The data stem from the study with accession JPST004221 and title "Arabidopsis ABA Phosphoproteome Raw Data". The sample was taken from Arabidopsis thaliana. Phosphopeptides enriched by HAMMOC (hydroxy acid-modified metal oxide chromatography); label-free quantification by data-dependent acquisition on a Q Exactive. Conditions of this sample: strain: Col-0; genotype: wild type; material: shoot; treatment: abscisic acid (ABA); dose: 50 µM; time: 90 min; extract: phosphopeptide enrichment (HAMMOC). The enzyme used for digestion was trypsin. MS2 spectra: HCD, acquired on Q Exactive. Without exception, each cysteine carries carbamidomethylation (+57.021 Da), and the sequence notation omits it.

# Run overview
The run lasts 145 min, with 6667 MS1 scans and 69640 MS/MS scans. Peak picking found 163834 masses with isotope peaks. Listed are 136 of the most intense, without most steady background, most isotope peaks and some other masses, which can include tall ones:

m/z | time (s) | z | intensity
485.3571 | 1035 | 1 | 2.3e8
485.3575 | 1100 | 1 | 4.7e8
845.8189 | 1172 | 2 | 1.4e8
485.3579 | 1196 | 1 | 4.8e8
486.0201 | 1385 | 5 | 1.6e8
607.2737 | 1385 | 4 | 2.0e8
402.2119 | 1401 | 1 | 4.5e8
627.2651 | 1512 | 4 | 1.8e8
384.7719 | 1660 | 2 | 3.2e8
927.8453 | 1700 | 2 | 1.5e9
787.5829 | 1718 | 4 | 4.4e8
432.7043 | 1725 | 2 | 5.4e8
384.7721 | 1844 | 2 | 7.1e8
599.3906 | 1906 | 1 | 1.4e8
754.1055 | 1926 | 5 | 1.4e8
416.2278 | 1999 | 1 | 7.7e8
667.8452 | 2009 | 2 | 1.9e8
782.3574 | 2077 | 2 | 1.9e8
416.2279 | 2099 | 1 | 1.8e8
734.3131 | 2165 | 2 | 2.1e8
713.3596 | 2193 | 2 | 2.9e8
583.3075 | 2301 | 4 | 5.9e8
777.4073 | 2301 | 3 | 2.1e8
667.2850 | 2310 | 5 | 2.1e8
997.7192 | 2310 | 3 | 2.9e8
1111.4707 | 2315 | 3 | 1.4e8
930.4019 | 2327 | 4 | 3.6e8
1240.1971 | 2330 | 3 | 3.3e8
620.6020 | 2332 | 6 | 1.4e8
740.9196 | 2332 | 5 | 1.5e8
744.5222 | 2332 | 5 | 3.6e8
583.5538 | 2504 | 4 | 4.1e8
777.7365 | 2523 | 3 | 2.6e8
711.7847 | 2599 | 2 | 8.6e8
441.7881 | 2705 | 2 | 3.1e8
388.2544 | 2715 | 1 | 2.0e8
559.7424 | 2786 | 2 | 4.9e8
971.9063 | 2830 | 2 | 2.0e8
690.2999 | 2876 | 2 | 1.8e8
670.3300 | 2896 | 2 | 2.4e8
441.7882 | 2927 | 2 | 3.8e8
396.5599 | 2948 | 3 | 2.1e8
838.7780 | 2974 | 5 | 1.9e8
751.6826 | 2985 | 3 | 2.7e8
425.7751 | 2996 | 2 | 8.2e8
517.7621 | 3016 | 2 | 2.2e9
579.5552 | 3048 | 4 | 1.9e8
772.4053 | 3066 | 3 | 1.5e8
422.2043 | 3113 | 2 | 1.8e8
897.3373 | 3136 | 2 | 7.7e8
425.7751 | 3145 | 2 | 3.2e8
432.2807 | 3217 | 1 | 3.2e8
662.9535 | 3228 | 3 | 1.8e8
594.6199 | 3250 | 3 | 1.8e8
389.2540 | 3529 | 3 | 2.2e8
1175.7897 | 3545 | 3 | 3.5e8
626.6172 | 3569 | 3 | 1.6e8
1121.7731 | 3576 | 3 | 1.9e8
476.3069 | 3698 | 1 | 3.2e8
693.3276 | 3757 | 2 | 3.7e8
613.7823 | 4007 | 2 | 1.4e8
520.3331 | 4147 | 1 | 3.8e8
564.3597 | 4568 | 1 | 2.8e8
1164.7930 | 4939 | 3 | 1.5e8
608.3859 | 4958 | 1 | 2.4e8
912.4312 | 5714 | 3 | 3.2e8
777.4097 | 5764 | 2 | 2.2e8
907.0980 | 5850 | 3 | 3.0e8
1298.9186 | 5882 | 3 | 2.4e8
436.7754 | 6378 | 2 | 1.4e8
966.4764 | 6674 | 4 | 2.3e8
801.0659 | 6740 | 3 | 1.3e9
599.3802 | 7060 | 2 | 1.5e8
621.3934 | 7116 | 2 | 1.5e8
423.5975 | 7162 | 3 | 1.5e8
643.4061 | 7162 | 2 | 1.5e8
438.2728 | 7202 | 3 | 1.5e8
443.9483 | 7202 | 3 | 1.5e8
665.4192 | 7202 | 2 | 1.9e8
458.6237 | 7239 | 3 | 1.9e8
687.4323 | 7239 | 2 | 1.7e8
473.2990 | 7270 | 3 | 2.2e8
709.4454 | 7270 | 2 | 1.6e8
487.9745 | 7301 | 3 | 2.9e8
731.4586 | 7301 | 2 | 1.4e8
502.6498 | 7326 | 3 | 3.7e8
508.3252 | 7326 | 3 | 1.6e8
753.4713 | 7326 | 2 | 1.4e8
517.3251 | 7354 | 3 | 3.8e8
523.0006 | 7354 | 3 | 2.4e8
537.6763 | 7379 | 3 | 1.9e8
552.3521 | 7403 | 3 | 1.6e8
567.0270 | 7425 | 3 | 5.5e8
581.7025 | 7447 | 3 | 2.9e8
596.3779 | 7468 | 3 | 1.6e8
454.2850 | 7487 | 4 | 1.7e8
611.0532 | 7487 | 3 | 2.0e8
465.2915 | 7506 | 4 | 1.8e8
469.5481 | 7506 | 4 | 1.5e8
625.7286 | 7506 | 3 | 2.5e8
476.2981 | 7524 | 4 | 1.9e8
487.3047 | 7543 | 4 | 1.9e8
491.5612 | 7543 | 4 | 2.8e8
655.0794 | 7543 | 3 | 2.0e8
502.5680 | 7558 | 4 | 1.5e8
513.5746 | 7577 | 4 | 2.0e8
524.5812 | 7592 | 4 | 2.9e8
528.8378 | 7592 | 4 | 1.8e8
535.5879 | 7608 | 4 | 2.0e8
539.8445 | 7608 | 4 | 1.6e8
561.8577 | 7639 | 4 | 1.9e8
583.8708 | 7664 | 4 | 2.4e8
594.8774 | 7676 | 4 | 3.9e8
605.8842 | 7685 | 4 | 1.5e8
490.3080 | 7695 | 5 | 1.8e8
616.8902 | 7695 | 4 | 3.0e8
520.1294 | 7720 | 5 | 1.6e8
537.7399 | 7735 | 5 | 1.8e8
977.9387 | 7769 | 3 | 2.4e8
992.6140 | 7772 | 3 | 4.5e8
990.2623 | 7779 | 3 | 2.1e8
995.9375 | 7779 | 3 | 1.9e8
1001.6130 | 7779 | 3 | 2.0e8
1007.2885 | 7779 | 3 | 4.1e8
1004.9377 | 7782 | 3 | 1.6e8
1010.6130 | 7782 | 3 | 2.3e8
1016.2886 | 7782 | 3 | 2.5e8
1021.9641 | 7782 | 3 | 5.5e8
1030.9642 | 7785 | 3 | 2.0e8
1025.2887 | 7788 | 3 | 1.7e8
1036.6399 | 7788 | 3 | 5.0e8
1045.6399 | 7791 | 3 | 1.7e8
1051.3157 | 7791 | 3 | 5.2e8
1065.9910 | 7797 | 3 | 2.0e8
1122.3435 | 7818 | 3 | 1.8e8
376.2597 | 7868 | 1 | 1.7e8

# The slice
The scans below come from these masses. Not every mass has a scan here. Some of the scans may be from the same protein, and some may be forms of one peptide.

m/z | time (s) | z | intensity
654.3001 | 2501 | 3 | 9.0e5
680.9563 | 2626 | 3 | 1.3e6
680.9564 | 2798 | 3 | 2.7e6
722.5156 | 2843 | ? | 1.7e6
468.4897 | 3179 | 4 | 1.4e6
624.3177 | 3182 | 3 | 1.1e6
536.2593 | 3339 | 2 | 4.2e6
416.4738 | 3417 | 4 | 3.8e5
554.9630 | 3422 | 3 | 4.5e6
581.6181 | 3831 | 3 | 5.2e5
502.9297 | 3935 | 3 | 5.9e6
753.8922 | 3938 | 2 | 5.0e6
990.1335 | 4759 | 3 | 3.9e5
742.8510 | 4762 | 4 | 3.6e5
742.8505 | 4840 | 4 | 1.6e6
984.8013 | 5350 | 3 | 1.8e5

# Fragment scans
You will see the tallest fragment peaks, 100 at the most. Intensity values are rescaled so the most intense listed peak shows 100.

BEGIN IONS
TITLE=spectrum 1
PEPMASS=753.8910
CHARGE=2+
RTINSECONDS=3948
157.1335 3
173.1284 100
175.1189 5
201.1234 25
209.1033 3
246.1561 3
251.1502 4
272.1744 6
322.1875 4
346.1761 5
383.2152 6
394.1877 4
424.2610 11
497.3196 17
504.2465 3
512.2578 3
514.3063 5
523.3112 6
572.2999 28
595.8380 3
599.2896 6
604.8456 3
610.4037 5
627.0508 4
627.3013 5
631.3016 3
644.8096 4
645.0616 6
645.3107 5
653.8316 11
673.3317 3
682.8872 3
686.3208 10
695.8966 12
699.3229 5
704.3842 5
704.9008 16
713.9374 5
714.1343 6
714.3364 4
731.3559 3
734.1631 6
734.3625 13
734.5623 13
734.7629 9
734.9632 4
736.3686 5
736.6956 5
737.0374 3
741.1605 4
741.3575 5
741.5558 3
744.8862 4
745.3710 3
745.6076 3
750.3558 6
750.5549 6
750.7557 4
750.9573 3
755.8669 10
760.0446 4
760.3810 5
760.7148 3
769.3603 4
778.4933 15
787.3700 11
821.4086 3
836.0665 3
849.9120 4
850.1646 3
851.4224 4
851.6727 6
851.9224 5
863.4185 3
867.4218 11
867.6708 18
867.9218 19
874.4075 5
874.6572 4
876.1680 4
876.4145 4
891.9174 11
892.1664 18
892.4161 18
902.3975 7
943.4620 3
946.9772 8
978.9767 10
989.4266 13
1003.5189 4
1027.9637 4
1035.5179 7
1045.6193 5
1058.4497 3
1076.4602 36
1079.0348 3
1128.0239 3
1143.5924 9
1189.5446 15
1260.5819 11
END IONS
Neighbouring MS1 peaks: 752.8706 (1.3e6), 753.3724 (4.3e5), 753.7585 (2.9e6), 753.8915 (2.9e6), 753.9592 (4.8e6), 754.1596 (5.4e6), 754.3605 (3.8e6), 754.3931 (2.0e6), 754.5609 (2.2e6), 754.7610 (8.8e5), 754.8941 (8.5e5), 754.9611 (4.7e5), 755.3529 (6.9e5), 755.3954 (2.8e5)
Suggested sequence: LSYPTS(ph)PALPKPR 0.98
Protein: Protein IQ-DOMAIN 2 (IQD2, Q93ZH7)
Fragment matches: 173.13 (a2+), 175.12 (y1+), 201.12 (b2+), 272.17 (y2+), 346.18 (b3-H2O+), 424.26 (y8-H3PO4++), 497.32 (y4+), 523.31 (y10-H3PO4++), 572.30 (y10++), 604.85 (y11-H3PO4++), 610.40 (y5+), 653.83 (y11++), 704.90 (parent-H3PO4++), 744.89 (parent-H2O++), 745.37 (parent-NH3++), 778.49 (y7+), 1045.62 (y10-H3PO4+), 1143.59 (y10+)

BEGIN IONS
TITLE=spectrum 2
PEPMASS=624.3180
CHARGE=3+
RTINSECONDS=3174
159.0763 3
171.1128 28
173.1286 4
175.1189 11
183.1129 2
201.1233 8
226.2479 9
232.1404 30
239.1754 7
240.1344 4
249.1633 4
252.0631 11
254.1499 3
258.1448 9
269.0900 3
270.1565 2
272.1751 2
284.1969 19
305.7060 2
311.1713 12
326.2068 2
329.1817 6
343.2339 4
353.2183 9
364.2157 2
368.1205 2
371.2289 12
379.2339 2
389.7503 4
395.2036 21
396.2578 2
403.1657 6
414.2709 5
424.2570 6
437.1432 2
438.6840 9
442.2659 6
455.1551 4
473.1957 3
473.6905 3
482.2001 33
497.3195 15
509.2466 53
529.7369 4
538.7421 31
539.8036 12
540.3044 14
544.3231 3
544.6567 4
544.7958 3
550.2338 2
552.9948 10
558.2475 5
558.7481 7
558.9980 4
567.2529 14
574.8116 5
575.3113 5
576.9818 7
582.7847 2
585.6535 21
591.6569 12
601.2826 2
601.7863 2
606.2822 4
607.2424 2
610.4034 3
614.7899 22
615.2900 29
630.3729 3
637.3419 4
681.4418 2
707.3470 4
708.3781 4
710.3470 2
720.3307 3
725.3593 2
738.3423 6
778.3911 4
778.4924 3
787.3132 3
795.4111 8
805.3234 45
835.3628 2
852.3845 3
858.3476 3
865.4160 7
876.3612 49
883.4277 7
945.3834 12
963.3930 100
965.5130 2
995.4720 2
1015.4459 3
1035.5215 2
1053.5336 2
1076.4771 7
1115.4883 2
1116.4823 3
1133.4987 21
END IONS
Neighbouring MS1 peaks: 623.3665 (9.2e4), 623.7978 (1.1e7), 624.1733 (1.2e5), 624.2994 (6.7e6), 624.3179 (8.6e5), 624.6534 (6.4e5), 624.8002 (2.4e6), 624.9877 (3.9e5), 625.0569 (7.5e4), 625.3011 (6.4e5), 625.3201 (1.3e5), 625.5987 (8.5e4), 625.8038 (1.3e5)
Relative to scan 1, this peptide measures about 364.16 Da heavier. Shared peaks include scan 1's y1+, y2+, y4+, y5+ and y7+.
Suggested sequence: KRLS(ph)YPTS(ph)PALPKPR 0.60; else KRLSYPT(ph)S(ph)PALPKPR 0.15; else KRLS(ph)YPT(ph)SPALPKPR 0.10
Protein: Protein IQ-DOMAIN 2 (IQD2, Q93ZH7)
Fragment matches for the first candidate: 175.12 (y1+), 249.16 (y4++), 272.18 (y2+), 305.71 (y5++), 364.22 (b6-H3PO4++), 389.75 (y7++), 424.26 (y8-H3PO4++), 497.32 (y4+), 591.66 (parent-H3PO4+++), 610.40 (y5+), 630.37 (b5-H3PO4+), 681.44 (y6+), 778.49 (y7+), 995.47 (b8-H3PO4+)

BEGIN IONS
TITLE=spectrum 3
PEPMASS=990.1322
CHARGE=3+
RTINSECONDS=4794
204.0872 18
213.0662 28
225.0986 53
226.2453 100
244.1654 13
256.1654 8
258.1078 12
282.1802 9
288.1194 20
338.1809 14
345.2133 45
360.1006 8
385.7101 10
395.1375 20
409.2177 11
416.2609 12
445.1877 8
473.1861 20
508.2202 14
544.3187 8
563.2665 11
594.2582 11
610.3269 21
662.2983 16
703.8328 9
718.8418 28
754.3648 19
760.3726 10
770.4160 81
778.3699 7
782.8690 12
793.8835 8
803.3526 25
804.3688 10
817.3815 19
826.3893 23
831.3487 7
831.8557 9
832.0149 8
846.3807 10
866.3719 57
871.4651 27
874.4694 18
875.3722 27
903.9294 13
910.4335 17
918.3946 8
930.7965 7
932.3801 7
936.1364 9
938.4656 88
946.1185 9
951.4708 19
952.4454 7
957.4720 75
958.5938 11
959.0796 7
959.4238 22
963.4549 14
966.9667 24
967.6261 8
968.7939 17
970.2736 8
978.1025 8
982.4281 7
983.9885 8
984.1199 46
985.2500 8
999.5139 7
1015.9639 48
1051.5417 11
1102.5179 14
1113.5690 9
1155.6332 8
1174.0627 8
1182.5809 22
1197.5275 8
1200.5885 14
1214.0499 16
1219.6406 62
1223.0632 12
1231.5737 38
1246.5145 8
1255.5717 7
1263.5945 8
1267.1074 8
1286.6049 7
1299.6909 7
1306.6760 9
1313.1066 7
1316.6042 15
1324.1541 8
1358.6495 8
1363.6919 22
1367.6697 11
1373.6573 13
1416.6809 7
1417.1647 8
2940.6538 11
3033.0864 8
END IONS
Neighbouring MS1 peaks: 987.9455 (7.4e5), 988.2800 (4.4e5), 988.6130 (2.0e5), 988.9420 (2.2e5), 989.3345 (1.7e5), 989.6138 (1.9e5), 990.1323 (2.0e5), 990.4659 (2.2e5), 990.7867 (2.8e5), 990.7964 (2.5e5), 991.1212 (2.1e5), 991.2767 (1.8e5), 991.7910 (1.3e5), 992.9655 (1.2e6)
Suggested sequence: HSIAGSSVRDDES(ph)LAGSPALPSYM(ox)VPTK 0.75; else HSIAGS(ph)SVRDDESLAGSPALPSYM(ox)VPTK 0.10
Protein: Protein IQ-DOMAIN 2 (IQD2, Q93ZH7)
Fragment matches for the first candidate: 225.10 (b2+), 282.18 (PAL internal), 338.18 (b3+), 345.21 (y3+), 409.22 (b4+), 563.27 (b11++), 594.26 (PSYM(ox)V internal), 610.33 (y11++), 662.30 (b13-H3PO4++), 718.84 (b14-H3PO4++), 754.36 (b15-H3PO4++), 782.87 (b16-H3PO4++), 803.35 (b15++), 826.39 (b17-H3PO4++), 831.86 (b16++), 866.37 (b17-H2O++), 874.47 (y8-CH4SO+), 875.37 (b17++), 910.43 (b19-H3PO4++), 938.47 (y8+), 957.47 (parent-H3PO4+++), 959.42 (b19++), 966.97 (b20-H3PO4++), 968.79 (parent-CH4SO+++), 984.12 (parent-H2O+++), 1015.96 (b20++), 1051.54 (y9+), 1214.05 (b24-H3PO4++), 1219.64 (y11+), 1231.57 (y24-H3PO4++), 1263.59 (b25-H3PO4++), 1267.11 (y25-H3PO4++), 1299.69 (y13-CH4SO+), 1306.68 (y12+), 1363.69 (y13+)

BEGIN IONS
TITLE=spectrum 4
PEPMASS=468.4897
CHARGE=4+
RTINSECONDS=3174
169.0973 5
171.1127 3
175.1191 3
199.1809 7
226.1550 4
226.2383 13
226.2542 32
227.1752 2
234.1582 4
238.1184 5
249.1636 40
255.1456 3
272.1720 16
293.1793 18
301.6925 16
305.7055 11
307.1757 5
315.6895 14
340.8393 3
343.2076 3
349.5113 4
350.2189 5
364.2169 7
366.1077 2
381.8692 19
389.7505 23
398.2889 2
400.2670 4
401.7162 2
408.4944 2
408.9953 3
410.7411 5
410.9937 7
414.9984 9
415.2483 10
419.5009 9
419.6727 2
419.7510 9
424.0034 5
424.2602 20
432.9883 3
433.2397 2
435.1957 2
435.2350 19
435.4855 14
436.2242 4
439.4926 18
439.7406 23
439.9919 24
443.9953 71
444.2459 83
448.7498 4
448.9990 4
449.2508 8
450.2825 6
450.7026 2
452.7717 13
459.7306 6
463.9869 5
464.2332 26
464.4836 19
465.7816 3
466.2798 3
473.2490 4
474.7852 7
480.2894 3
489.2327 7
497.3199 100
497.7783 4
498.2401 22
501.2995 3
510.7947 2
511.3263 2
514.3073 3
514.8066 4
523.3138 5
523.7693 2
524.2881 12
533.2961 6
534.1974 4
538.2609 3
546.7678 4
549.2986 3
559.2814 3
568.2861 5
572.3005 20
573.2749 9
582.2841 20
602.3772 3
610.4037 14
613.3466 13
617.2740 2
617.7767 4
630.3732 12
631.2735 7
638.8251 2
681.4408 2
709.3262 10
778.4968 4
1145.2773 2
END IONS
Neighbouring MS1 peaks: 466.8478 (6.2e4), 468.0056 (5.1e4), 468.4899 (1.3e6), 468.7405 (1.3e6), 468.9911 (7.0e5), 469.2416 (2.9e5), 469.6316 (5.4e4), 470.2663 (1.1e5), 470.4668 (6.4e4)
Compared with scan 1, this peptide measures about 364.16 Da heavier. Recurring here: that scan's y1+, y2+, y4+, y5+, y7+ and y10++.
Suggested sequence: KRLS(ph)YPTS(ph)PALPKPR 0.99
Protein: Protein IQ-DOMAIN 2 (IQD2, Q93ZH7)
Fragment matches: 169.10 (PA internal), 175.12 (y1+), 226.16 (PK internal), 234.16 (b4-H3PO4++), 249.16 (y4++), 255.15 (y2-NH3+), 272.17 (y2+), 305.71 (y5++), 315.69 (b5-H3PO4++), 364.22 (b6-H3PO4++), 366.11 (PTS(ph) internal), 381.87 (y10+++), 389.75 (y7++), 398.29 (b3+), 400.27 (y3+), 424.26 (y8-H3PO4++), 436.22 (y11+++), 444.00 (parent-H3PO4++++), 444.25 (parent-H3PO4++++ M+1), 463.99 (parent-H2O++++), 464.23 (parent-NH3++++), 464.48 (parent-NH3++++ M+1), 473.25 (y8++), 474.79 (y9-H3PO4++), 480.29 (y4-NH3+), 497.32 (y4+), 498.24 (b8-H3PO4++), 523.31 (y10-H3PO4++), 523.77 (y9++), 534.20 (PTS(ph)PA internal), 546.77 (b9-H3PO4++), 572.30 (y10++), 582.28 (b10-H3PO4++), 610.40 (y5+), 630.37 (b5-H3PO4+), 631.27 (b10++), 638.83 (b11-H3PO4++), 681.44 (y6+), 778.50 (y7+)

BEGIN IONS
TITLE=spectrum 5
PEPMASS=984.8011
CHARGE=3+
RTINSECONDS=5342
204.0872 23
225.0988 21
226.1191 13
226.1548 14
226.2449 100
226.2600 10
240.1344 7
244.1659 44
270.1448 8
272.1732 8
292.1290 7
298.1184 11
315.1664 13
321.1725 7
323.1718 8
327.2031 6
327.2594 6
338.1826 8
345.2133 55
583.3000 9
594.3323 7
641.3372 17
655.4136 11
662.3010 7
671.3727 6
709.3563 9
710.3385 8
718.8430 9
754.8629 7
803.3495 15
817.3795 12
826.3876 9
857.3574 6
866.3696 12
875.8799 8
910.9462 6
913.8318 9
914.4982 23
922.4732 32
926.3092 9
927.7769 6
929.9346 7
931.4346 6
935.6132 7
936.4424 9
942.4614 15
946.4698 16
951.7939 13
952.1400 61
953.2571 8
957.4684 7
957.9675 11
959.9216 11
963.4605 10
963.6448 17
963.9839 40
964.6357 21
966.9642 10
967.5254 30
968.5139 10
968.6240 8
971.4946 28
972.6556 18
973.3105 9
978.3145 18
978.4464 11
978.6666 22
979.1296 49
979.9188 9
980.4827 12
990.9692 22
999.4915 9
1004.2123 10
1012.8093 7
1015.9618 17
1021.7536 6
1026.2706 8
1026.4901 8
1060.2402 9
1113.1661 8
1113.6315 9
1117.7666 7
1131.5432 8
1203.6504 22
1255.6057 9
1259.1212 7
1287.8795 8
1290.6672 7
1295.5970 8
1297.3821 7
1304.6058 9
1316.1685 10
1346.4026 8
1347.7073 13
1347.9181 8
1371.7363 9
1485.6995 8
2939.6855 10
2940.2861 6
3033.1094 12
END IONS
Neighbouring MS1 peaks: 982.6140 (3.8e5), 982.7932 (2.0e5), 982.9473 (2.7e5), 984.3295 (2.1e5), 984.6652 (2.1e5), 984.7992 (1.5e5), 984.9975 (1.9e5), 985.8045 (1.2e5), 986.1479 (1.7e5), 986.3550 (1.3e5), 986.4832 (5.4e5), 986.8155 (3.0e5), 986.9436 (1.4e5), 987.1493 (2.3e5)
Suggested sequence: HSIAGS(ph)SVRDDESLAGSPALPSYMVPTK 0.40; else HSIAGSSVRDDES(ph)LAGSPALPSYMVPTK 0.30; else HSIAGSS(ph)VRDDESLAGSPALPSYMVPTK 0.20
Protein: Protein IQ-DOMAIN 2 (IQD2, Q93ZH7)
Fragment matches for the first candidate: 225.10 (b2+), 327.20 (y3-H2O+), 338.18 (b3+), 345.21 (y3+), 662.30 (b13-H3PO4++), 718.84 (b14-H3PO4++), 803.35 (b15++), 826.39 (b17-H3PO4++), 866.37 (b17-H2O++), 922.47 (y8+), 952.14 (parent-H3PO4+++), 966.96 (b20-H3PO4++), 979.13 (parent-NH3+++), 980.48 (y19-H2O++), 1015.96 (b20++), 1203.65 (y11+), 1255.61 (b25-H3PO4++), 1259.12 (y25-H3PO4++), 1290.67 (y12+), 1295.60 (b25-H2O++), 1304.61 (b25++), 1347.71 (y13+)

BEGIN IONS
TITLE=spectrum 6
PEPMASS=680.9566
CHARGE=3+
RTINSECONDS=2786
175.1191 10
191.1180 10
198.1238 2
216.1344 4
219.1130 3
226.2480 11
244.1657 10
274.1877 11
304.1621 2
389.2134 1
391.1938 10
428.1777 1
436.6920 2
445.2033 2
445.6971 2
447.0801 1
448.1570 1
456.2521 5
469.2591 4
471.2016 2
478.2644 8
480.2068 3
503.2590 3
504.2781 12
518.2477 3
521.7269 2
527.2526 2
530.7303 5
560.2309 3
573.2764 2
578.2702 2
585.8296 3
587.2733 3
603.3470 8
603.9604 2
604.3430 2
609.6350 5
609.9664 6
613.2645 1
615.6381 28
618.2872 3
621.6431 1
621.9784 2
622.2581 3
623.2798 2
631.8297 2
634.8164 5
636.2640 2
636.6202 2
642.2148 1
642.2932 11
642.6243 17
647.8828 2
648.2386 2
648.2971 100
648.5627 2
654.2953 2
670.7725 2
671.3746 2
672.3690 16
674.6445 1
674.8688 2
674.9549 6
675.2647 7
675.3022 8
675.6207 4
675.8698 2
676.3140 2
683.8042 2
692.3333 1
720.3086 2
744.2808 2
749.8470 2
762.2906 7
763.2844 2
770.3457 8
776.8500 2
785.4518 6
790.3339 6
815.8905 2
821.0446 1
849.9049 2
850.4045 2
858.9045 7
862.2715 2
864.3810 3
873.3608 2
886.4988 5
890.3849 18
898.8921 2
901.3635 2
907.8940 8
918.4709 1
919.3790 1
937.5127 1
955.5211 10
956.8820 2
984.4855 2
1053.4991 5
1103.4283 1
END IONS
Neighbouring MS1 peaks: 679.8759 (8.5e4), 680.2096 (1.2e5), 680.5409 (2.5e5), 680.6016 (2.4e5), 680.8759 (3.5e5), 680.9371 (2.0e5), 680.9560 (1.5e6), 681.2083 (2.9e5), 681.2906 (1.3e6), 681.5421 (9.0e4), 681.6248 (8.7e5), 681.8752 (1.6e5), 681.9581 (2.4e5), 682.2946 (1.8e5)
Suggested sequence: KSNDDDSKS(ph)TIS(ph)VLSER 0.99
Protein: Protein IQ-DOMAIN 2 (IQD2, Q93ZH7)
Fragment matches: 175.12 (y1+), 198.12 (b2-H2O+), 216.13 (b2+), 304.16 (y2+), 391.19 (y3+), 428.18 (b4-NH3+), 436.69 (b8-H2O++), 445.20 (b4+), 445.70 (b8++), 480.21 (b9-H3PO4++), 504.28 (y4+), 527.25 (y9-H3PO4++), 530.73 (b10-H3PO4++), 560.23 (b5+), 587.27 (b11-H3PO4++), 603.35 (y5+), 634.82 (y11-H3PO4++), 636.26 (b11++), 648.30 (parent-H3PO4+++), 670.77 (b12-H3PO4++), 672.37 (y6-H3PO4+), 674.95 (parent-H2O+++), 675.26 (b6+), 683.80 (y11++), 692.33 (y12-H3PO4++), 720.31 (b13-H3PO4++), 744.28 (b7-H2O+), 749.85 (y13-H3PO4++), 762.29 (b7+), 770.35 (y6+), 776.85 (b14-H3PO4++), 785.45 (y7-H3PO4+), 864.38 (y15-H3PO4++), 873.36 (b8-NH3+), 886.50 (y8-H3PO4+), 890.38 (b8+), 907.89 (y16-H3PO4++), 956.88 (y16++), 984.49 (y8+), 1053.50 (y9-H3PO4+)

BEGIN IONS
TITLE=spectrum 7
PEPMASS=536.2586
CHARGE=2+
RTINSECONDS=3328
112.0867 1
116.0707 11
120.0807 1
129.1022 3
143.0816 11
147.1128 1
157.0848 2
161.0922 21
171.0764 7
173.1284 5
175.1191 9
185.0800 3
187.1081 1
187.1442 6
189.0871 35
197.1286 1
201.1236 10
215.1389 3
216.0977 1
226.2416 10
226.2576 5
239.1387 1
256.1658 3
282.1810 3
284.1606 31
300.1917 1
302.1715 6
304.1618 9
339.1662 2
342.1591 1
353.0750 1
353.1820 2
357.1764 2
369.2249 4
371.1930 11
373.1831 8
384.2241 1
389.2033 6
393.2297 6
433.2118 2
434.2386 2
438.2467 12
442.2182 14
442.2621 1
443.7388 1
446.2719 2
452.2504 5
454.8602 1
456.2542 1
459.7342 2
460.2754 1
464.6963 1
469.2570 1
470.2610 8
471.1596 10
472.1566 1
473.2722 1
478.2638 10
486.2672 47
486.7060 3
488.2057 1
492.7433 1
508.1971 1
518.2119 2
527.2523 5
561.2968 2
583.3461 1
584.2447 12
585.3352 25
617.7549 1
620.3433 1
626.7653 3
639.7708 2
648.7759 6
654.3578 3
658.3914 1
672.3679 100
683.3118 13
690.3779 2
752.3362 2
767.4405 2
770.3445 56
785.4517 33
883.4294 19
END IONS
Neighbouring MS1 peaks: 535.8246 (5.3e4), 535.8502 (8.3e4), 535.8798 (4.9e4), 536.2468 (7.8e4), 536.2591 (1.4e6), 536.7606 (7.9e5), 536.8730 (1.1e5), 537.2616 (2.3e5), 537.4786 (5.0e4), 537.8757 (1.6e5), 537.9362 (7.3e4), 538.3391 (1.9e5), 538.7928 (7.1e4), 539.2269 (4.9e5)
Against scan 6, this peptide measures about 969.35 Da lighter. Shared peaks include scan 6's y1+, y2+ and y6+.
Suggested sequence: STISVLS(ph)ER 0.99
Protein: Protein IQ-DOMAIN 2 (IQD2, Q93ZH7)
Fragment matches: 112.09 (immonium R-NH3), 161.09 (a2+), 171.08 (b2-H2O+), 173.13 (IS-CO internal), 175.12 (y1+), 187.11 (SV internal), 187.14 (TI-CO internal), 189.09 (b2+), 197.13 (TI-H2O internal), 201.12 (IS internal), 215.14 (TI internal), 282.18 (ISV-H2O internal), 284.16 (b3-H2O+), 300.19 (ISV internal), 302.17 (b3+), 304.16 (y2+), 342.16 (y5++), 371.19 (b4-H2O+), 373.18 (y3-H3PO4+), 389.20 (b4+), 393.23 (y7-H3PO4++), 433.21 (y7-H2O++), 442.22 (y7++), 470.26 (b5-H2O+), 471.16 (y3+), 486.27 (y4-H3PO4+), 492.74 (y8++), 527.25 (parent-H2O++), 583.35 (b6-H2O+), 584.24 (y4+), 585.34 (y5-H3PO4+), 672.37 (y6-H3PO4+), 683.31 (y5+), 752.34 (y6-H2O+), 770.34 (y6+), 785.45 (y7-H3PO4+), 883.43 (y7+)

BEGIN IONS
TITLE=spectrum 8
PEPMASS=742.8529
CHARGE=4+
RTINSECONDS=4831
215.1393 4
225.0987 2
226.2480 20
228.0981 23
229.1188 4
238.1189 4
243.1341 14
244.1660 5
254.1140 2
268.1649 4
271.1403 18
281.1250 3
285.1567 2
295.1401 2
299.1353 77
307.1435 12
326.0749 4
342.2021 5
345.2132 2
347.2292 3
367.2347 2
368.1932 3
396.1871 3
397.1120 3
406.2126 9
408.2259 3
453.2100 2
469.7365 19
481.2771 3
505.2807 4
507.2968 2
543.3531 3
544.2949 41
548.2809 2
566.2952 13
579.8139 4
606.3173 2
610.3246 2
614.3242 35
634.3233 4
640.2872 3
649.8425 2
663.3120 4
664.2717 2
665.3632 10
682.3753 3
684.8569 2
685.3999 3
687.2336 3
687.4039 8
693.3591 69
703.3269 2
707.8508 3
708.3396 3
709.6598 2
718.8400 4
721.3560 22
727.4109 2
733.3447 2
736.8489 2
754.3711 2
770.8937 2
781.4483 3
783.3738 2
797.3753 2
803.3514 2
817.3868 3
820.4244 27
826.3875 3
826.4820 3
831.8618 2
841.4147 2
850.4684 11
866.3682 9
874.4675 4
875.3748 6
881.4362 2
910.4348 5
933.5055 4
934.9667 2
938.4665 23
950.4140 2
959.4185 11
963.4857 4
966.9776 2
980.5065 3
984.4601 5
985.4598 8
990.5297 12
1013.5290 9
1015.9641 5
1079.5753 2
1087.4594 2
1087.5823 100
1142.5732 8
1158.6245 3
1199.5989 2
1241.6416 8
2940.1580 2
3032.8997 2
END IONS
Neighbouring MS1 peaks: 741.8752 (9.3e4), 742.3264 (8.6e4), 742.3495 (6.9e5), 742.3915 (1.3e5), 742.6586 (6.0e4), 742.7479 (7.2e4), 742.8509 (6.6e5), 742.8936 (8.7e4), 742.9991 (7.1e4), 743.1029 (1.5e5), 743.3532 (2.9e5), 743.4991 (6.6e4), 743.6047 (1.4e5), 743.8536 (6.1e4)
Suggested sequence: HSIAGSSVRDDES(ph)LAGSPALPSYM(ox)VPTK 0.35; else HSIAGS(ph)SVRDDESLAGSPALPSYM(ox)VPTK 0.30; else HSIAGSS(ph)VRDDESLAGSPALPSYM(ox)VPTK 0.20; else HS(ph)IAGSSVRDDESLAGSPALPSYM(ox)VPTK 0.05
Protein: Protein IQ-DOMAIN 2 (IQD2, Q93ZH7)
Fragment matches for the first candidate: 225.10 (b2+), 345.21 (y3+), 469.74 (y8++), 610.32 (y11++), 718.84 (b14-H3PO4++), 803.35 (b15++), 826.39 (b17-H3PO4++), 831.86 (b16++), 841.41 (y7+), 866.37 (b17-H2O++), 874.47 (y8-CH4SO+), 875.37 (b17++), 910.43 (b19-H3PO4++), 938.47 (y8+), 950.41 (b19-H2O++), 959.42 (b19++), 966.98 (b20-H3PO4++), 1015.96 (b20++)

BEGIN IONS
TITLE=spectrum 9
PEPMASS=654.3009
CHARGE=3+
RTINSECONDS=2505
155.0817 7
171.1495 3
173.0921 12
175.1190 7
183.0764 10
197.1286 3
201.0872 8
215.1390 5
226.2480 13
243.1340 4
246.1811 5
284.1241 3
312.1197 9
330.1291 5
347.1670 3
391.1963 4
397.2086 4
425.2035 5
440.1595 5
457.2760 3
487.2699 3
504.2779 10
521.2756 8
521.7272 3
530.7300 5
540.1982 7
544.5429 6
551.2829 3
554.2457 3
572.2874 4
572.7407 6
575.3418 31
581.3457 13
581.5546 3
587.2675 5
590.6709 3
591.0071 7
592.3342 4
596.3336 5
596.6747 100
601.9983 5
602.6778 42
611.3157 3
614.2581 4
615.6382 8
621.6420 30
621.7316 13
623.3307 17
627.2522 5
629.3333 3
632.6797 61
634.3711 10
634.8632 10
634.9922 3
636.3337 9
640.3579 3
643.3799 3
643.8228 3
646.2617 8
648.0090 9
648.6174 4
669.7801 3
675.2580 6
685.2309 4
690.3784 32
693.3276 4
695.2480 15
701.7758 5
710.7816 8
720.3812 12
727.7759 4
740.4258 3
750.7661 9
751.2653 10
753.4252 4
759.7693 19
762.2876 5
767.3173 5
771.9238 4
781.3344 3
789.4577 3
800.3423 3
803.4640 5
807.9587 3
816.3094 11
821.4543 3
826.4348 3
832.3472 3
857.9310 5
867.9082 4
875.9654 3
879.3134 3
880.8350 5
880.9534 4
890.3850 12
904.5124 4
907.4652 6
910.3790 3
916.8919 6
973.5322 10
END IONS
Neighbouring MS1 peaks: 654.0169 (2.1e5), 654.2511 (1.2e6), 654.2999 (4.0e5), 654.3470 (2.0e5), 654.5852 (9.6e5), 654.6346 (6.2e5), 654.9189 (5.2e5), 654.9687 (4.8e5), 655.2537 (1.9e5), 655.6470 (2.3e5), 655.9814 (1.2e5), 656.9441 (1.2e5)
Against scan 6, this peptide measures about 79.97 Da lighter. The peaks in common include scan 6's b6+, b7+, b8+, y1+, y3+ and y4+. Moved by the same mass, divided by the ion's charge: that scan's y6+ to 690.38, y8+ to 904.51, y11++ to 643.82, y16++ to 916.89.
Suggested sequence: KSNDDDSKS(ph)TISVLSER 0.90; else KSNDDDSKST(ph)ISVLSER 0.05
Protein: Protein IQ-DOMAIN 2 (IQD2, Q93ZH7)
Fragment matches for the first candidate: 175.12 (y1+), 391.20 (y3+), 487.27 (y9-H3PO4++), 504.28 (y4+), 530.73 (b10-H3PO4++), 587.27 (b11-H3PO4++), 621.64 (parent-H3PO4+++), 627.25 (b11-H2O++), 643.82 (y11++), 648.62 (parent-NH3+++), 675.26 (b6+), 690.38 (y6+), 762.29 (b7+), 803.46 (y7+), 867.91 (y16-H3PO4++), 890.39 (b8+), 904.51 (y8+), 916.89 (y16++), 973.53 (y9-H3PO4+)

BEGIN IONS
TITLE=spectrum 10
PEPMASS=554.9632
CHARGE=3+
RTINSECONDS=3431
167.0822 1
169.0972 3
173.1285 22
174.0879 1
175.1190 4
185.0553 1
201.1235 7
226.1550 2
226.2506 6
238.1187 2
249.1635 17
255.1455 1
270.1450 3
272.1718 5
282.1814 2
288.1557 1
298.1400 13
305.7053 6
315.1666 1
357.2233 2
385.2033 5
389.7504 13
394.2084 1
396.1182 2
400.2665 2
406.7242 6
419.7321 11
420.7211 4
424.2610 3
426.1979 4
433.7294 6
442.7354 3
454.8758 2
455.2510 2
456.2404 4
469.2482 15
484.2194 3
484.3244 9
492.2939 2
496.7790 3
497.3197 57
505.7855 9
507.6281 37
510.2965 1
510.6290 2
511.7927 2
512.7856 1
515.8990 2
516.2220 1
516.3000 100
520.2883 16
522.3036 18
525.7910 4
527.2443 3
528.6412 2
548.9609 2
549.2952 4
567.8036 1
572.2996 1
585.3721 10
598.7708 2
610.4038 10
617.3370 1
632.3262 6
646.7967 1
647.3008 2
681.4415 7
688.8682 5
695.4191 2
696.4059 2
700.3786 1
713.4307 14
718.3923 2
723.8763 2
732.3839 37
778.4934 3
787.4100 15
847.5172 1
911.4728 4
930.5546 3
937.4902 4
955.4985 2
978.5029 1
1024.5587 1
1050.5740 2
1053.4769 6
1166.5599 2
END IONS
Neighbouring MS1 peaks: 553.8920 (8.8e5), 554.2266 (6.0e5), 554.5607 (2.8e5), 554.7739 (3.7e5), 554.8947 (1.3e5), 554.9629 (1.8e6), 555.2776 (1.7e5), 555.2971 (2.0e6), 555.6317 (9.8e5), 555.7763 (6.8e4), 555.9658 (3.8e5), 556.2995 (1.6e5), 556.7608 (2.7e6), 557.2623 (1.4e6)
Relative to scan 1, the neutral mass is about 156.10 Da heavier. Shared peaks include that scan's y1+, y2+, y4+, y5+, y7+ and y10++. Moved by the same mass: that scan's b2+ to 357.22 (b3+ here).
Suggested sequence: RLSYPTS(ph)PALPKPR 0.99
Protein: Protein IQ-DOMAIN 2 (IQD2, Q93ZH7)
Fragment matches: 175.12 (y1+), 249.16 (y4++), 255.15 (y2-NH3+), 272.17 (y2+), 282.18 (PAL internal), 305.71 (y5++), 357.22 (b3+), 389.75 (y7++), 394.21 (b7-H3PO4++), 400.27 (y3+), 424.26 (y8-H3PO4++), 442.74 (b8-H3PO4++), 492.29 (a4+), 497.32 (y4+), 520.29 (b4+), 522.30 (parent-H3PO4+++), 527.24 (b9++), 548.96 (parent-H2O+++), 572.30 (y10++), 610.40 (y5+), 617.34 (b5+), 681.44 (y6+), 700.38 (b6-H2O+), 718.39 (b6+), 778.49 (y7+), 787.41 (b7-H3PO4+), 847.52 (y8-H3PO4+), 955.50 (b9-H3PO4+), 1053.48 (b9+), 1166.56 (b10+)

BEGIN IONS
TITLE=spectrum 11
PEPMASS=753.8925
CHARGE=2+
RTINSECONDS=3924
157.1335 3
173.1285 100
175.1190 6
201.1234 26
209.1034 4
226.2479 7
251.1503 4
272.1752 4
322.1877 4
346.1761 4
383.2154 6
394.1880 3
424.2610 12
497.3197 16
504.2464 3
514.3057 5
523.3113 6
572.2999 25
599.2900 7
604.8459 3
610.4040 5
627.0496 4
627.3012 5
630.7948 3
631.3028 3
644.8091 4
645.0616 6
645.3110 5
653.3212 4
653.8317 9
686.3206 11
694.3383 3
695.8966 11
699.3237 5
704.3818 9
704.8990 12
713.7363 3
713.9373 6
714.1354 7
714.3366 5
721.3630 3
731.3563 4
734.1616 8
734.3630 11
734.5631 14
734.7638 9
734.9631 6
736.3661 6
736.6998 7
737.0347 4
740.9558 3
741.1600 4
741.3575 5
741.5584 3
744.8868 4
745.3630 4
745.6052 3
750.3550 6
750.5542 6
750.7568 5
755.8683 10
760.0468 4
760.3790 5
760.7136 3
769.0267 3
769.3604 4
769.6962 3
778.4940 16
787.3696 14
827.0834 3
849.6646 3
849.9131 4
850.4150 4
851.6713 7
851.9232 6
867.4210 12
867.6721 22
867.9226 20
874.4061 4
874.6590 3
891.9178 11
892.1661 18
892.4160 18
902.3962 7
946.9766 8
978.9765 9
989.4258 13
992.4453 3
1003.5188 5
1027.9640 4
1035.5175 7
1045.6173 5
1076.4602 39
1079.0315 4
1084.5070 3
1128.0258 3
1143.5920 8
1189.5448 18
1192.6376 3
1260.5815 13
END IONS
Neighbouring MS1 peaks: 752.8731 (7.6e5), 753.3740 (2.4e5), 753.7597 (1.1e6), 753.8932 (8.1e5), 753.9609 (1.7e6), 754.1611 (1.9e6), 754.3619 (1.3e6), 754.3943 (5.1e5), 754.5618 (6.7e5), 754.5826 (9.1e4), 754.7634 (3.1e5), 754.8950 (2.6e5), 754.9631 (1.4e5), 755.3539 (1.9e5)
Same precursor as scan 1 and at about the same time. Shared peaks include that scan's y1+, y2+, y4+, y5+, y7+, y10+, y10++ and y11++.
Suggested sequence: LSYPTS(ph)PALPKPR 0.98
Protein: Protein IQ-DOMAIN 2 (IQD2, Q93ZH7)
Fragment matches: 173.13 (a2+), 175.12 (y1+), 201.12 (b2+), 272.18 (y2+), 346.18 (b3-H2O+), 424.26 (y8-H3PO4++), 497.32 (y4+), 523.31 (y10-H3PO4++), 572.30 (y10++), 604.85 (y11-H3PO4++), 610.40 (y5+), 631.30 (b6-H3PO4+), 653.83 (y11++), 704.90 (parent-H3PO4++), 744.89 (parent-H2O++), 778.49 (y7+), 992.45 (b9-H2O+), 1045.62 (y10-H3PO4+), 1143.59 (y10+)

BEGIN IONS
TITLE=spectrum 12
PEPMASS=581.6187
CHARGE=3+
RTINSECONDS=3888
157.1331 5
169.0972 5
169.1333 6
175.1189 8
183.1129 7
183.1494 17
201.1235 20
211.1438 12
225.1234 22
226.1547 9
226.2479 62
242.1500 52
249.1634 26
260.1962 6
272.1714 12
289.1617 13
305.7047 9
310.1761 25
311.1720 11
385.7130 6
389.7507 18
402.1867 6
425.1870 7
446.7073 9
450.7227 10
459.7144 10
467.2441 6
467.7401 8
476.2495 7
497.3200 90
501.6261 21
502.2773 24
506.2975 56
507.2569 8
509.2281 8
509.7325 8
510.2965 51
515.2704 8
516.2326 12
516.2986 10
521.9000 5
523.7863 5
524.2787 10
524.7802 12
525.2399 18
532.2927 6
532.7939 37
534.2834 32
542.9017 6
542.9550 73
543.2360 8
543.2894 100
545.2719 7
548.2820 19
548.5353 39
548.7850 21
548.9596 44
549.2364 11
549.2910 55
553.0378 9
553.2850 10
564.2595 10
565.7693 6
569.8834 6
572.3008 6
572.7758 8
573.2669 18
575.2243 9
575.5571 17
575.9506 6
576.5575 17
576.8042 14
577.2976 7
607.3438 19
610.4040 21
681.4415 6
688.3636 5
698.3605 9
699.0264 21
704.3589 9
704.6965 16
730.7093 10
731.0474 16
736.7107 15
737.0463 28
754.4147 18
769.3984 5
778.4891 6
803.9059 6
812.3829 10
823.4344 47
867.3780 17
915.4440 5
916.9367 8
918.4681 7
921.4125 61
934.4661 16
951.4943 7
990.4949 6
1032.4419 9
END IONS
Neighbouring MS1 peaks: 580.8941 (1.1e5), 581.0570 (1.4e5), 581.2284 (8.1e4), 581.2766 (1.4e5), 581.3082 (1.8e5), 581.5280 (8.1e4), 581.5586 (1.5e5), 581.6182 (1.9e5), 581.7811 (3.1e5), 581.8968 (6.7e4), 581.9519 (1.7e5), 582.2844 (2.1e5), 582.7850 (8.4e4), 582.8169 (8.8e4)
Against scan 10, the neutral mass is about 79.97 Da heavier. Recurring here: scan 10's y4+, y4++, y5+, y5++, y6+, y7+, y7++ and y10++.
Suggested sequence: RLS(ph)YPTS(ph)PALPKPR 0.75; else RLS(ph)YPT(ph)SPALPKPR 0.20
Protein: Protein IQ-DOMAIN 2 (IQD2, Q93ZH7)
Fragment matches for the first candidate: 175.12 (y1+), 249.16 (y4++), 272.17 (y2+), 305.70 (y5++), 389.75 (y7++), 497.32 (y4+), 502.28 (b4-H3PO4+), 548.96 (parent-H3PO4+++), 549.29 (parent-H3PO4+++ M+1), 572.30 (y10++), 610.40 (y5+), 681.44 (y6+), 778.49 (y7+), 867.38 (b7-H3PO4+)

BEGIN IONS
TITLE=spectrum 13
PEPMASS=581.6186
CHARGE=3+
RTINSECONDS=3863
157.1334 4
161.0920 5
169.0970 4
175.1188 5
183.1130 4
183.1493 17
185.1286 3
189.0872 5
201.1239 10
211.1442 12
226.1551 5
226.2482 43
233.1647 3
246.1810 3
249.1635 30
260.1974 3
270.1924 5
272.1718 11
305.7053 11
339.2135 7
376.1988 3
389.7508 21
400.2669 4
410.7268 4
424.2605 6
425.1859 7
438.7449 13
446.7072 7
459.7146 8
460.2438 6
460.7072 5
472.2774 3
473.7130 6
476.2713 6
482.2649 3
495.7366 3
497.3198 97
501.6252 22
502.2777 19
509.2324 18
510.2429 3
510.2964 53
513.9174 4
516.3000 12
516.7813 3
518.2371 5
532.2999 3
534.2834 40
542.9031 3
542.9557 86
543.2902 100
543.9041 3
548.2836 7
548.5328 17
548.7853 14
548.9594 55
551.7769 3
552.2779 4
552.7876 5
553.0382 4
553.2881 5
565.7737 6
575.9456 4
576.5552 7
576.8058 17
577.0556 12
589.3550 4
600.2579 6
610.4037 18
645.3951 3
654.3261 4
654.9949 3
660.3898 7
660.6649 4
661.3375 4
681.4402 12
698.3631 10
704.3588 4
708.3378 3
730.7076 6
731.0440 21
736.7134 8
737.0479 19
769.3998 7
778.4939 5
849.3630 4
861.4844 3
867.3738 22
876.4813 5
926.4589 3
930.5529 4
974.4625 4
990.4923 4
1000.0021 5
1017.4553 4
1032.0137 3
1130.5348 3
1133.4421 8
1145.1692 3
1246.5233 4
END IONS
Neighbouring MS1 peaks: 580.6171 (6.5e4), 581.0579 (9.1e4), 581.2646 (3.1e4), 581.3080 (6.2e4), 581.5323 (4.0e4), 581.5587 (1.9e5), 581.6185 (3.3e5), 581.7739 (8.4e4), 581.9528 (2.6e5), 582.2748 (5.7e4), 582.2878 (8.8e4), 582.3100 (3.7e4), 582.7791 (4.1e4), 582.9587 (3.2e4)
Against scan 10, this peptide measures about 79.97 Da heavier. Recurring here: that scan's y3+, y4+, y4++, y5+, y5++, y6+, y7+ and y7++. Shifted by that mass: that scan's b4+ to 600.26, b9+ to 1133.44, b10+ to 1246.52.
Suggested sequence: RLS(ph)YPTS(ph)PALPKPR 0.95
Protein: Protein IQ-DOMAIN 2 (IQD2, Q93ZH7)
Fragment matches: 175.12 (y1+), 249.16 (y4++), 270.19 (b2+), 272.17 (y2+), 305.71 (y5++), 339.21 (b3-H3PO4+), 389.75 (y7++), 400.27 (y3+), 424.26 (y8-H3PO4++), 497.32 (y4+), 502.28 (b4-H3PO4+), 518.24 (b9-H3PO4++), 548.96 (parent-H3PO4+++), 575.95 (parent-NH3+++), 600.26 (b4+), 610.40 (y5+), 681.44 (y6+), 778.49 (y7+), 867.37 (b7-H3PO4+), 1133.44 (b9+), 1246.52 (b10+)

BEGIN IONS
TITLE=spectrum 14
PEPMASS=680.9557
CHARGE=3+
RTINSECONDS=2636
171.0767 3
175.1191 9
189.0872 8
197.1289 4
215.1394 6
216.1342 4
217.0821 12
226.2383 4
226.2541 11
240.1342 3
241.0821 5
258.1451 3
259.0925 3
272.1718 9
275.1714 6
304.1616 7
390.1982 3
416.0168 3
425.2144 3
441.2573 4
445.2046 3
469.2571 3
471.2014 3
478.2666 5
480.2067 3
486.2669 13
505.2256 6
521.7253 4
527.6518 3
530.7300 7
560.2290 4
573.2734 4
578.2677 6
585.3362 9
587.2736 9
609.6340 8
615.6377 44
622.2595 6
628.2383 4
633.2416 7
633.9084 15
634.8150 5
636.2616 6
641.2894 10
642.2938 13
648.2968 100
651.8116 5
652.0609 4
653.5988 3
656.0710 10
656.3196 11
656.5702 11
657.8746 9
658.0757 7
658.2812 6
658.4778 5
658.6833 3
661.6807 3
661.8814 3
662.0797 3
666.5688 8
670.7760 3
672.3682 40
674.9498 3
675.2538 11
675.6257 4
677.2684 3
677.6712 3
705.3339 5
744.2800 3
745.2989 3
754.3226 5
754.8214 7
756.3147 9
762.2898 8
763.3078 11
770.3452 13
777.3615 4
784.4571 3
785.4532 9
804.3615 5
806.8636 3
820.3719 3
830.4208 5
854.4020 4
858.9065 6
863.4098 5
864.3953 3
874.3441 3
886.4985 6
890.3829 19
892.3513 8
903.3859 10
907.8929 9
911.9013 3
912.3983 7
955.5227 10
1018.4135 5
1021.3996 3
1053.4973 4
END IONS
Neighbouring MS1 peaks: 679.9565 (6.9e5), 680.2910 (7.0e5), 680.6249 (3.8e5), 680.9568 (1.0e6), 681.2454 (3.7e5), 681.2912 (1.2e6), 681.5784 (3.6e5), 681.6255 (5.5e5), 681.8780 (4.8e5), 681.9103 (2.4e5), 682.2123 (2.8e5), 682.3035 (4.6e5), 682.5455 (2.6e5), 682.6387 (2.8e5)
Same precursor as scan 6, but 2 min earlier. A modification may sit on another residue here, which would move the fragments between the two sites. Shared peaks include scan 6's b5+, b6+, b7+, b8+, b11++, y1+, y2+ and y6+.
Suggested sequence: KSNDDDSKS(ph)TISVLS(ph)ER 0.98
Protein: Protein IQ-DOMAIN 2 (IQD2, Q93ZH7)
Fragment matches: 175.12 (y1+), 197.13 (TI-H2O internal), 215.14 (TI internal), 216.13 (b2+), 304.16 (y2+), 445.20 (b4+), 480.21 (b9-H3PO4++), 486.27 (y4-H3PO4+), 530.73 (b10-H3PO4++), 560.23 (b5+), 585.34 (y5-H3PO4+), 587.27 (b11-H3PO4++), 634.82 (y11-H3PO4++), 636.26 (b11++), 648.30 (parent-H3PO4+++), 670.78 (b12-H2O++), 672.37 (y6-H3PO4+), 674.95 (parent-H2O+++), 675.25 (b6+), 744.28 (b7-H2O+), 762.29 (b7+), 770.35 (y6+), 785.45 (y7-H3PO4+), 820.37 (b15-H3PO4++), 886.50 (y8-H3PO4+), 890.38 (b8+), 907.89 (y16-H3PO4++), 1053.50 (y9-H3PO4+)

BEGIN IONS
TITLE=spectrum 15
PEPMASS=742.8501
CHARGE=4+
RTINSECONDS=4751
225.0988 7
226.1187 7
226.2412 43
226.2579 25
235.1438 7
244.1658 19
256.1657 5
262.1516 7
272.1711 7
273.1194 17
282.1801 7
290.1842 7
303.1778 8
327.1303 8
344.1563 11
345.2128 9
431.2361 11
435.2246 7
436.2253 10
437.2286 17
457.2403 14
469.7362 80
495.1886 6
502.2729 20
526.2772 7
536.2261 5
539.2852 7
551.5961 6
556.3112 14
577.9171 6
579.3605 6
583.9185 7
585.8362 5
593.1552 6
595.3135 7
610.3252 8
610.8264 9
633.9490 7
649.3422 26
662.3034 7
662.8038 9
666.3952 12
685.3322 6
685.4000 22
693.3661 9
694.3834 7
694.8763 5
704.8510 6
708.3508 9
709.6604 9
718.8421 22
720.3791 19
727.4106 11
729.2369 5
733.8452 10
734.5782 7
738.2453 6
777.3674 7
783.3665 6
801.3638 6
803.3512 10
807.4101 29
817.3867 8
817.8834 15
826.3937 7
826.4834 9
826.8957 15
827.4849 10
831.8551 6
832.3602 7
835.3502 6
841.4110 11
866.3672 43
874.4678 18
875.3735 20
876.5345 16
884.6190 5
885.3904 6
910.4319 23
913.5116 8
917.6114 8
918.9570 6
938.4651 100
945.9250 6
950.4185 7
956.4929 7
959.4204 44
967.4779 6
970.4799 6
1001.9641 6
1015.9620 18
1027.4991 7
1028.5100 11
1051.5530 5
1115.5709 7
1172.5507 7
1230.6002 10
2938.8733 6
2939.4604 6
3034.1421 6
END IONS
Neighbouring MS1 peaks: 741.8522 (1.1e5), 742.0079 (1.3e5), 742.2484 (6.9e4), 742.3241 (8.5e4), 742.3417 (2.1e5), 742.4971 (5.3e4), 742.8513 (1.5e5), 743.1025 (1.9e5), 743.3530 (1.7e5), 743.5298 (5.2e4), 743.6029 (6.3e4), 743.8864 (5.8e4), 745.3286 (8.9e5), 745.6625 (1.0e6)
Suggested sequence: HSIAGS(ph)SVRDDESLAGSPALPSYM(ox)VPTK 0.40; else HS(ph)IAGSSVRDDESLAGSPALPSYM(ox)VPTK 0.20; else HSIAGSS(ph)VRDDESLAGSPALPSYM(ox)VPTK 0.15; else HSIAGSSVRDDES(ph)LAGSPALPSYM(ox)VPTK 0.15
Protein: Protein IQ-DOMAIN 2 (IQD2, Q93ZH7)
Fragment matches for the first candidate: 225.10 (b2+), 282.18 (PAL internal), 345.21 (y3+), 469.74 (y8++), 495.19 (PSYM(ox) internal), 526.28 (y9++), 583.92 (b17+++), 610.33 (y11++), 610.83 (y11++ M+1), 662.30 (b13-H3PO4++), 662.80 (b13-H3PO4++ M+1), 718.84 (b14-H3PO4++), 803.35 (b15++), 826.39 (b17-H3PO4++), 831.86 (b16++), 832.36 (b16++ M+1), 841.41 (y7+), 866.37 (b17-H2O++), 874.47 (y8-CH4SO+), 875.37 (b17++), 910.43 (b19-H3PO4++), 938.47 (y8+), 950.42 (b19-H2O++), 959.42 (b19++), 1015.96 (b20++), 1051.55 (y9+)

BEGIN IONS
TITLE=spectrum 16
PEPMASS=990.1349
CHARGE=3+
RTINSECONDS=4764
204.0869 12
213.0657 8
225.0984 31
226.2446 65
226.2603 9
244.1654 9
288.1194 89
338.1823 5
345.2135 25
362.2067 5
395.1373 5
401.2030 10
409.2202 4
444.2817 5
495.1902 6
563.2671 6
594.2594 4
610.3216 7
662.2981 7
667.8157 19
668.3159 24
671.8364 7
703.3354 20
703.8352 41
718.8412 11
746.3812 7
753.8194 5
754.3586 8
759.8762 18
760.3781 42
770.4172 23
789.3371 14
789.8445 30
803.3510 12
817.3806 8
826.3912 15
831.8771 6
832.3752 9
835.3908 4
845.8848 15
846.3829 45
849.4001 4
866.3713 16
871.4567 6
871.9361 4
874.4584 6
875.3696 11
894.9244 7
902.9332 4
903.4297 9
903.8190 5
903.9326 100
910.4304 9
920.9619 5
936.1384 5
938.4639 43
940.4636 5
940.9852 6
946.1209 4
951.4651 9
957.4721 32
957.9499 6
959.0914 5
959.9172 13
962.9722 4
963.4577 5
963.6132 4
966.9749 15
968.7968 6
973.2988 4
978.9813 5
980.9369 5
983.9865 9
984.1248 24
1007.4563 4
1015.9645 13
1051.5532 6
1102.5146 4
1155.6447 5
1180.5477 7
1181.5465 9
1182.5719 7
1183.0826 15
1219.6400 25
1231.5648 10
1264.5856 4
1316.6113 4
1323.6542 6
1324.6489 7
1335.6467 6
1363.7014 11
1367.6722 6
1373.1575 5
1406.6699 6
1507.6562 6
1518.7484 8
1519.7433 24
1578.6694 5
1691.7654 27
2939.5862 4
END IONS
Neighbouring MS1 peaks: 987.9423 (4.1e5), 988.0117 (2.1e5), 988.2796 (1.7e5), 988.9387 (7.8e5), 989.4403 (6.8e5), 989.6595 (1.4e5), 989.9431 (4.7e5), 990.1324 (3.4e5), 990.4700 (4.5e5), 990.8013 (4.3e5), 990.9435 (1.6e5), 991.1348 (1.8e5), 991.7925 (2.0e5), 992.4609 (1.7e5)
Suggested sequence: HSIAGSSVRDDES(ph)LAGSPALPSYM(ox)VPTK 0.75; else HSIAGS(ph)SVRDDESLAGSPALPSYM(ox)VPTK 0.10
Protein: Protein IQ-DOMAIN 2 (IQD2, Q93ZH7)
Fragment matches for the first candidate: 225.10 (b2+), 338.18 (b3+), 345.21 (y3+), 409.22 (b4+), 444.28 (y4+), 495.19 (PSYM(ox) internal), 563.27 (b11++), 594.26 (PSYM(ox)V internal), 610.32 (y11++), 662.30 (b13-H3PO4++), 718.84 (b14-H3PO4++), 754.36 (b15-H3PO4++), 803.35 (b15++), 826.39 (b17-H3PO4++), 849.40 (y16-NH3++), 866.37 (b17-H2O++), 875.37 (b17++), 910.43 (b19-H3PO4++), 938.46 (y8+), 957.47 (parent-H3PO4+++), 966.97 (b20-H3PO4++), 968.80 (parent-CH4SO+++), 984.12 (parent-H2O+++), 1007.46 (b20-NH3++), 1015.96 (b20++), 1051.55 (y9+), 1155.64 (y11-CH4SO+), 1219.64 (y11+), 1323.65 (y26-H3PO4++), 1363.70 (y13+)

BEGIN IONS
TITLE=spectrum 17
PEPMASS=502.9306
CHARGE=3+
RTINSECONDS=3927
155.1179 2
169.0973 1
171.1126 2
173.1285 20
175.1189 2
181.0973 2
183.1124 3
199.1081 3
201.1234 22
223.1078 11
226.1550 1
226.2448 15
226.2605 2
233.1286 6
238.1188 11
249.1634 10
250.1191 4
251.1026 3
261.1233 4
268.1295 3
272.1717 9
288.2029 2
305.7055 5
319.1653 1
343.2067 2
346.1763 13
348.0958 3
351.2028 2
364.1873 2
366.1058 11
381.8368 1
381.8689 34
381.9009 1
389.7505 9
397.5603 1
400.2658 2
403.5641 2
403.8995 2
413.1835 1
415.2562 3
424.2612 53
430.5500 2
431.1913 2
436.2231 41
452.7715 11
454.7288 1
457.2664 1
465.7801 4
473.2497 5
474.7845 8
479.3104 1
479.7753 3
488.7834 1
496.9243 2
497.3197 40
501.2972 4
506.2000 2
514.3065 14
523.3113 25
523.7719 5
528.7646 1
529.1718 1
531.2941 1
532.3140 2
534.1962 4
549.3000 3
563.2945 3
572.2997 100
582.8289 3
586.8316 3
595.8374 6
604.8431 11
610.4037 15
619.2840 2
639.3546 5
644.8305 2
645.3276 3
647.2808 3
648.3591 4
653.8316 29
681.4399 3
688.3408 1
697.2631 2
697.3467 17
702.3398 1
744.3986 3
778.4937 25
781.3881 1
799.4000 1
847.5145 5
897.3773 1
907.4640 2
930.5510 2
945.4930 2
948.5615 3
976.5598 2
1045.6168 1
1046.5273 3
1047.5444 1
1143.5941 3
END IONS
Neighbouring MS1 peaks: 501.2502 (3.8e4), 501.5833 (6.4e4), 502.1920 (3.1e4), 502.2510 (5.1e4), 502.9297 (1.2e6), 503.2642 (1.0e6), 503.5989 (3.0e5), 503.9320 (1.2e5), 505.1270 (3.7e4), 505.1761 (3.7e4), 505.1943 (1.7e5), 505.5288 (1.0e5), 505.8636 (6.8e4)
Same neutral mass as scan 11, at another charge and at about the same time. Recurring here: that scan's y1+, y2+, y4+, y5+, y7+, y10+, y10++ and y11++.
Suggested sequence: LSYPTS(ph)PALPKPR 0.99
Protein: Protein IQ-DOMAIN 2 (IQD2, Q93ZH7)
Fragment matches: 169.10 (PA internal), 171.11 (PT-CO internal), 173.13 (a2+), 175.12 (y1+), 181.10 (PT-H2O internal), 183.11 (b2-H2O+), 199.11 (PT internal), 201.12 (b2+), 223.11 (SY-CO internal), 226.16 (PK internal), 233.13 (YP-CO internal), 249.16 (y4++), 251.10 (SY internal), 261.12 (YP internal), 272.17 (y2+), 305.71 (y5++), 346.18 (b3-H2O+), 348.10 (PTS(ph)-H2O internal), 364.19 (b3+), 366.11 (PTS(ph) internal), 381.87 (y10+++), 389.75 (y7++), 400.27 (y3+), 424.26 (y8-H3PO4++), 436.22 (y11+++), 473.25 (y8++), 474.78 (y9-H3PO4++), 479.31 (y4-H2O+), 496.92 (parent-H2O+++), 497.32 (y4+), 523.31 (y10-H3PO4++), 523.77 (y9++), 529.17 (YPTS(ph) internal), 534.20 (PTS(ph)PA internal), 563.29 (y10-H2O++), 572.30 (y10++), 604.84 (y11-H3PO4++), 610.40 (y5+), 644.83 (y11-H2O++), 645.33 (y11-H2O++ M+1), 647.28 (PTS(ph)PAL internal), 648.36 (y12-H3PO4++), 653.83 (y11++), 681.44 (y6+), 688.34 (y12-H2O++), 697.35 (y12++), 778.49 (y7+), 799.40 (b8-H3PO4+), 847.51 (y8-H3PO4+), 897.38 (b8+), 945.49 (y8+), 948.56 (y9-H3PO4+), 1045.62 (y10-H3PO4+), 1143.59 (y10+)

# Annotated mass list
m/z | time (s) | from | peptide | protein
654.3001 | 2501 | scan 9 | KSNDDDSKS(ph)TISVLSER (site uncertain) | IQD2
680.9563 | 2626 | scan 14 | KSNDDDSKS(ph)TISVLS(ph)ER | IQD2
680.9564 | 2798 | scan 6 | KSNDDDSKS(ph)TIS(ph)VLSER | IQD2
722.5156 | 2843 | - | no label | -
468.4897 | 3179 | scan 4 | KRLS(ph)YPTS(ph)PALPKPR | IQD2
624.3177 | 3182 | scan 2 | KRLS(ph)YPTS(ph)PALPKPR (site uncertain) | IQD2
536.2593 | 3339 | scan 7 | STISVLS(ph)ER | IQD2
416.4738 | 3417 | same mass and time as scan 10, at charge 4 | RLSYPTS(ph)PALPKPR | IQD2
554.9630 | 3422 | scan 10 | RLSYPTS(ph)PALPKPR | IQD2
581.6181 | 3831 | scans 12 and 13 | RLS(ph)YPTS(ph)PALPKPR | IQD2
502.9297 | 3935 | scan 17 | LSYPTS(ph)PALPKPR | IQD2
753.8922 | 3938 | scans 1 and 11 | LSYPTS(ph)PALPKPR | IQD2
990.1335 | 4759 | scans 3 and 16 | HSIAGSSVRDDES(ph)LAGSPALPSYM(ox)VPTK (site uncertain) | IQD2
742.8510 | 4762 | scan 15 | HSIAGS(ph)SVRDDESLAGSPALPSYM(ox)VPTK (site uncertain) | IQD2
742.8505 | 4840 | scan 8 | HSIAGSSVRDDES(ph)LAGSPALPSYM(ox)VPTK (site uncertain) | IQD2
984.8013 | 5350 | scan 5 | HSIAGS(ph)SVRDDESLAGSPALPSYMVPTK (site uncertain) | IQD2

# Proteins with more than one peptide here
- Scans 1, 2, 3, 4, 5, 6, 7, 8, 9, 10, 11, 12, 13, 14, 15, 16 and 17: 6 peptides of Protein IQ-DOMAIN 2 (IQD2, Q93ZH7). These scans cover residues 349-365, 369-396 and 426-440 of its 461 residues.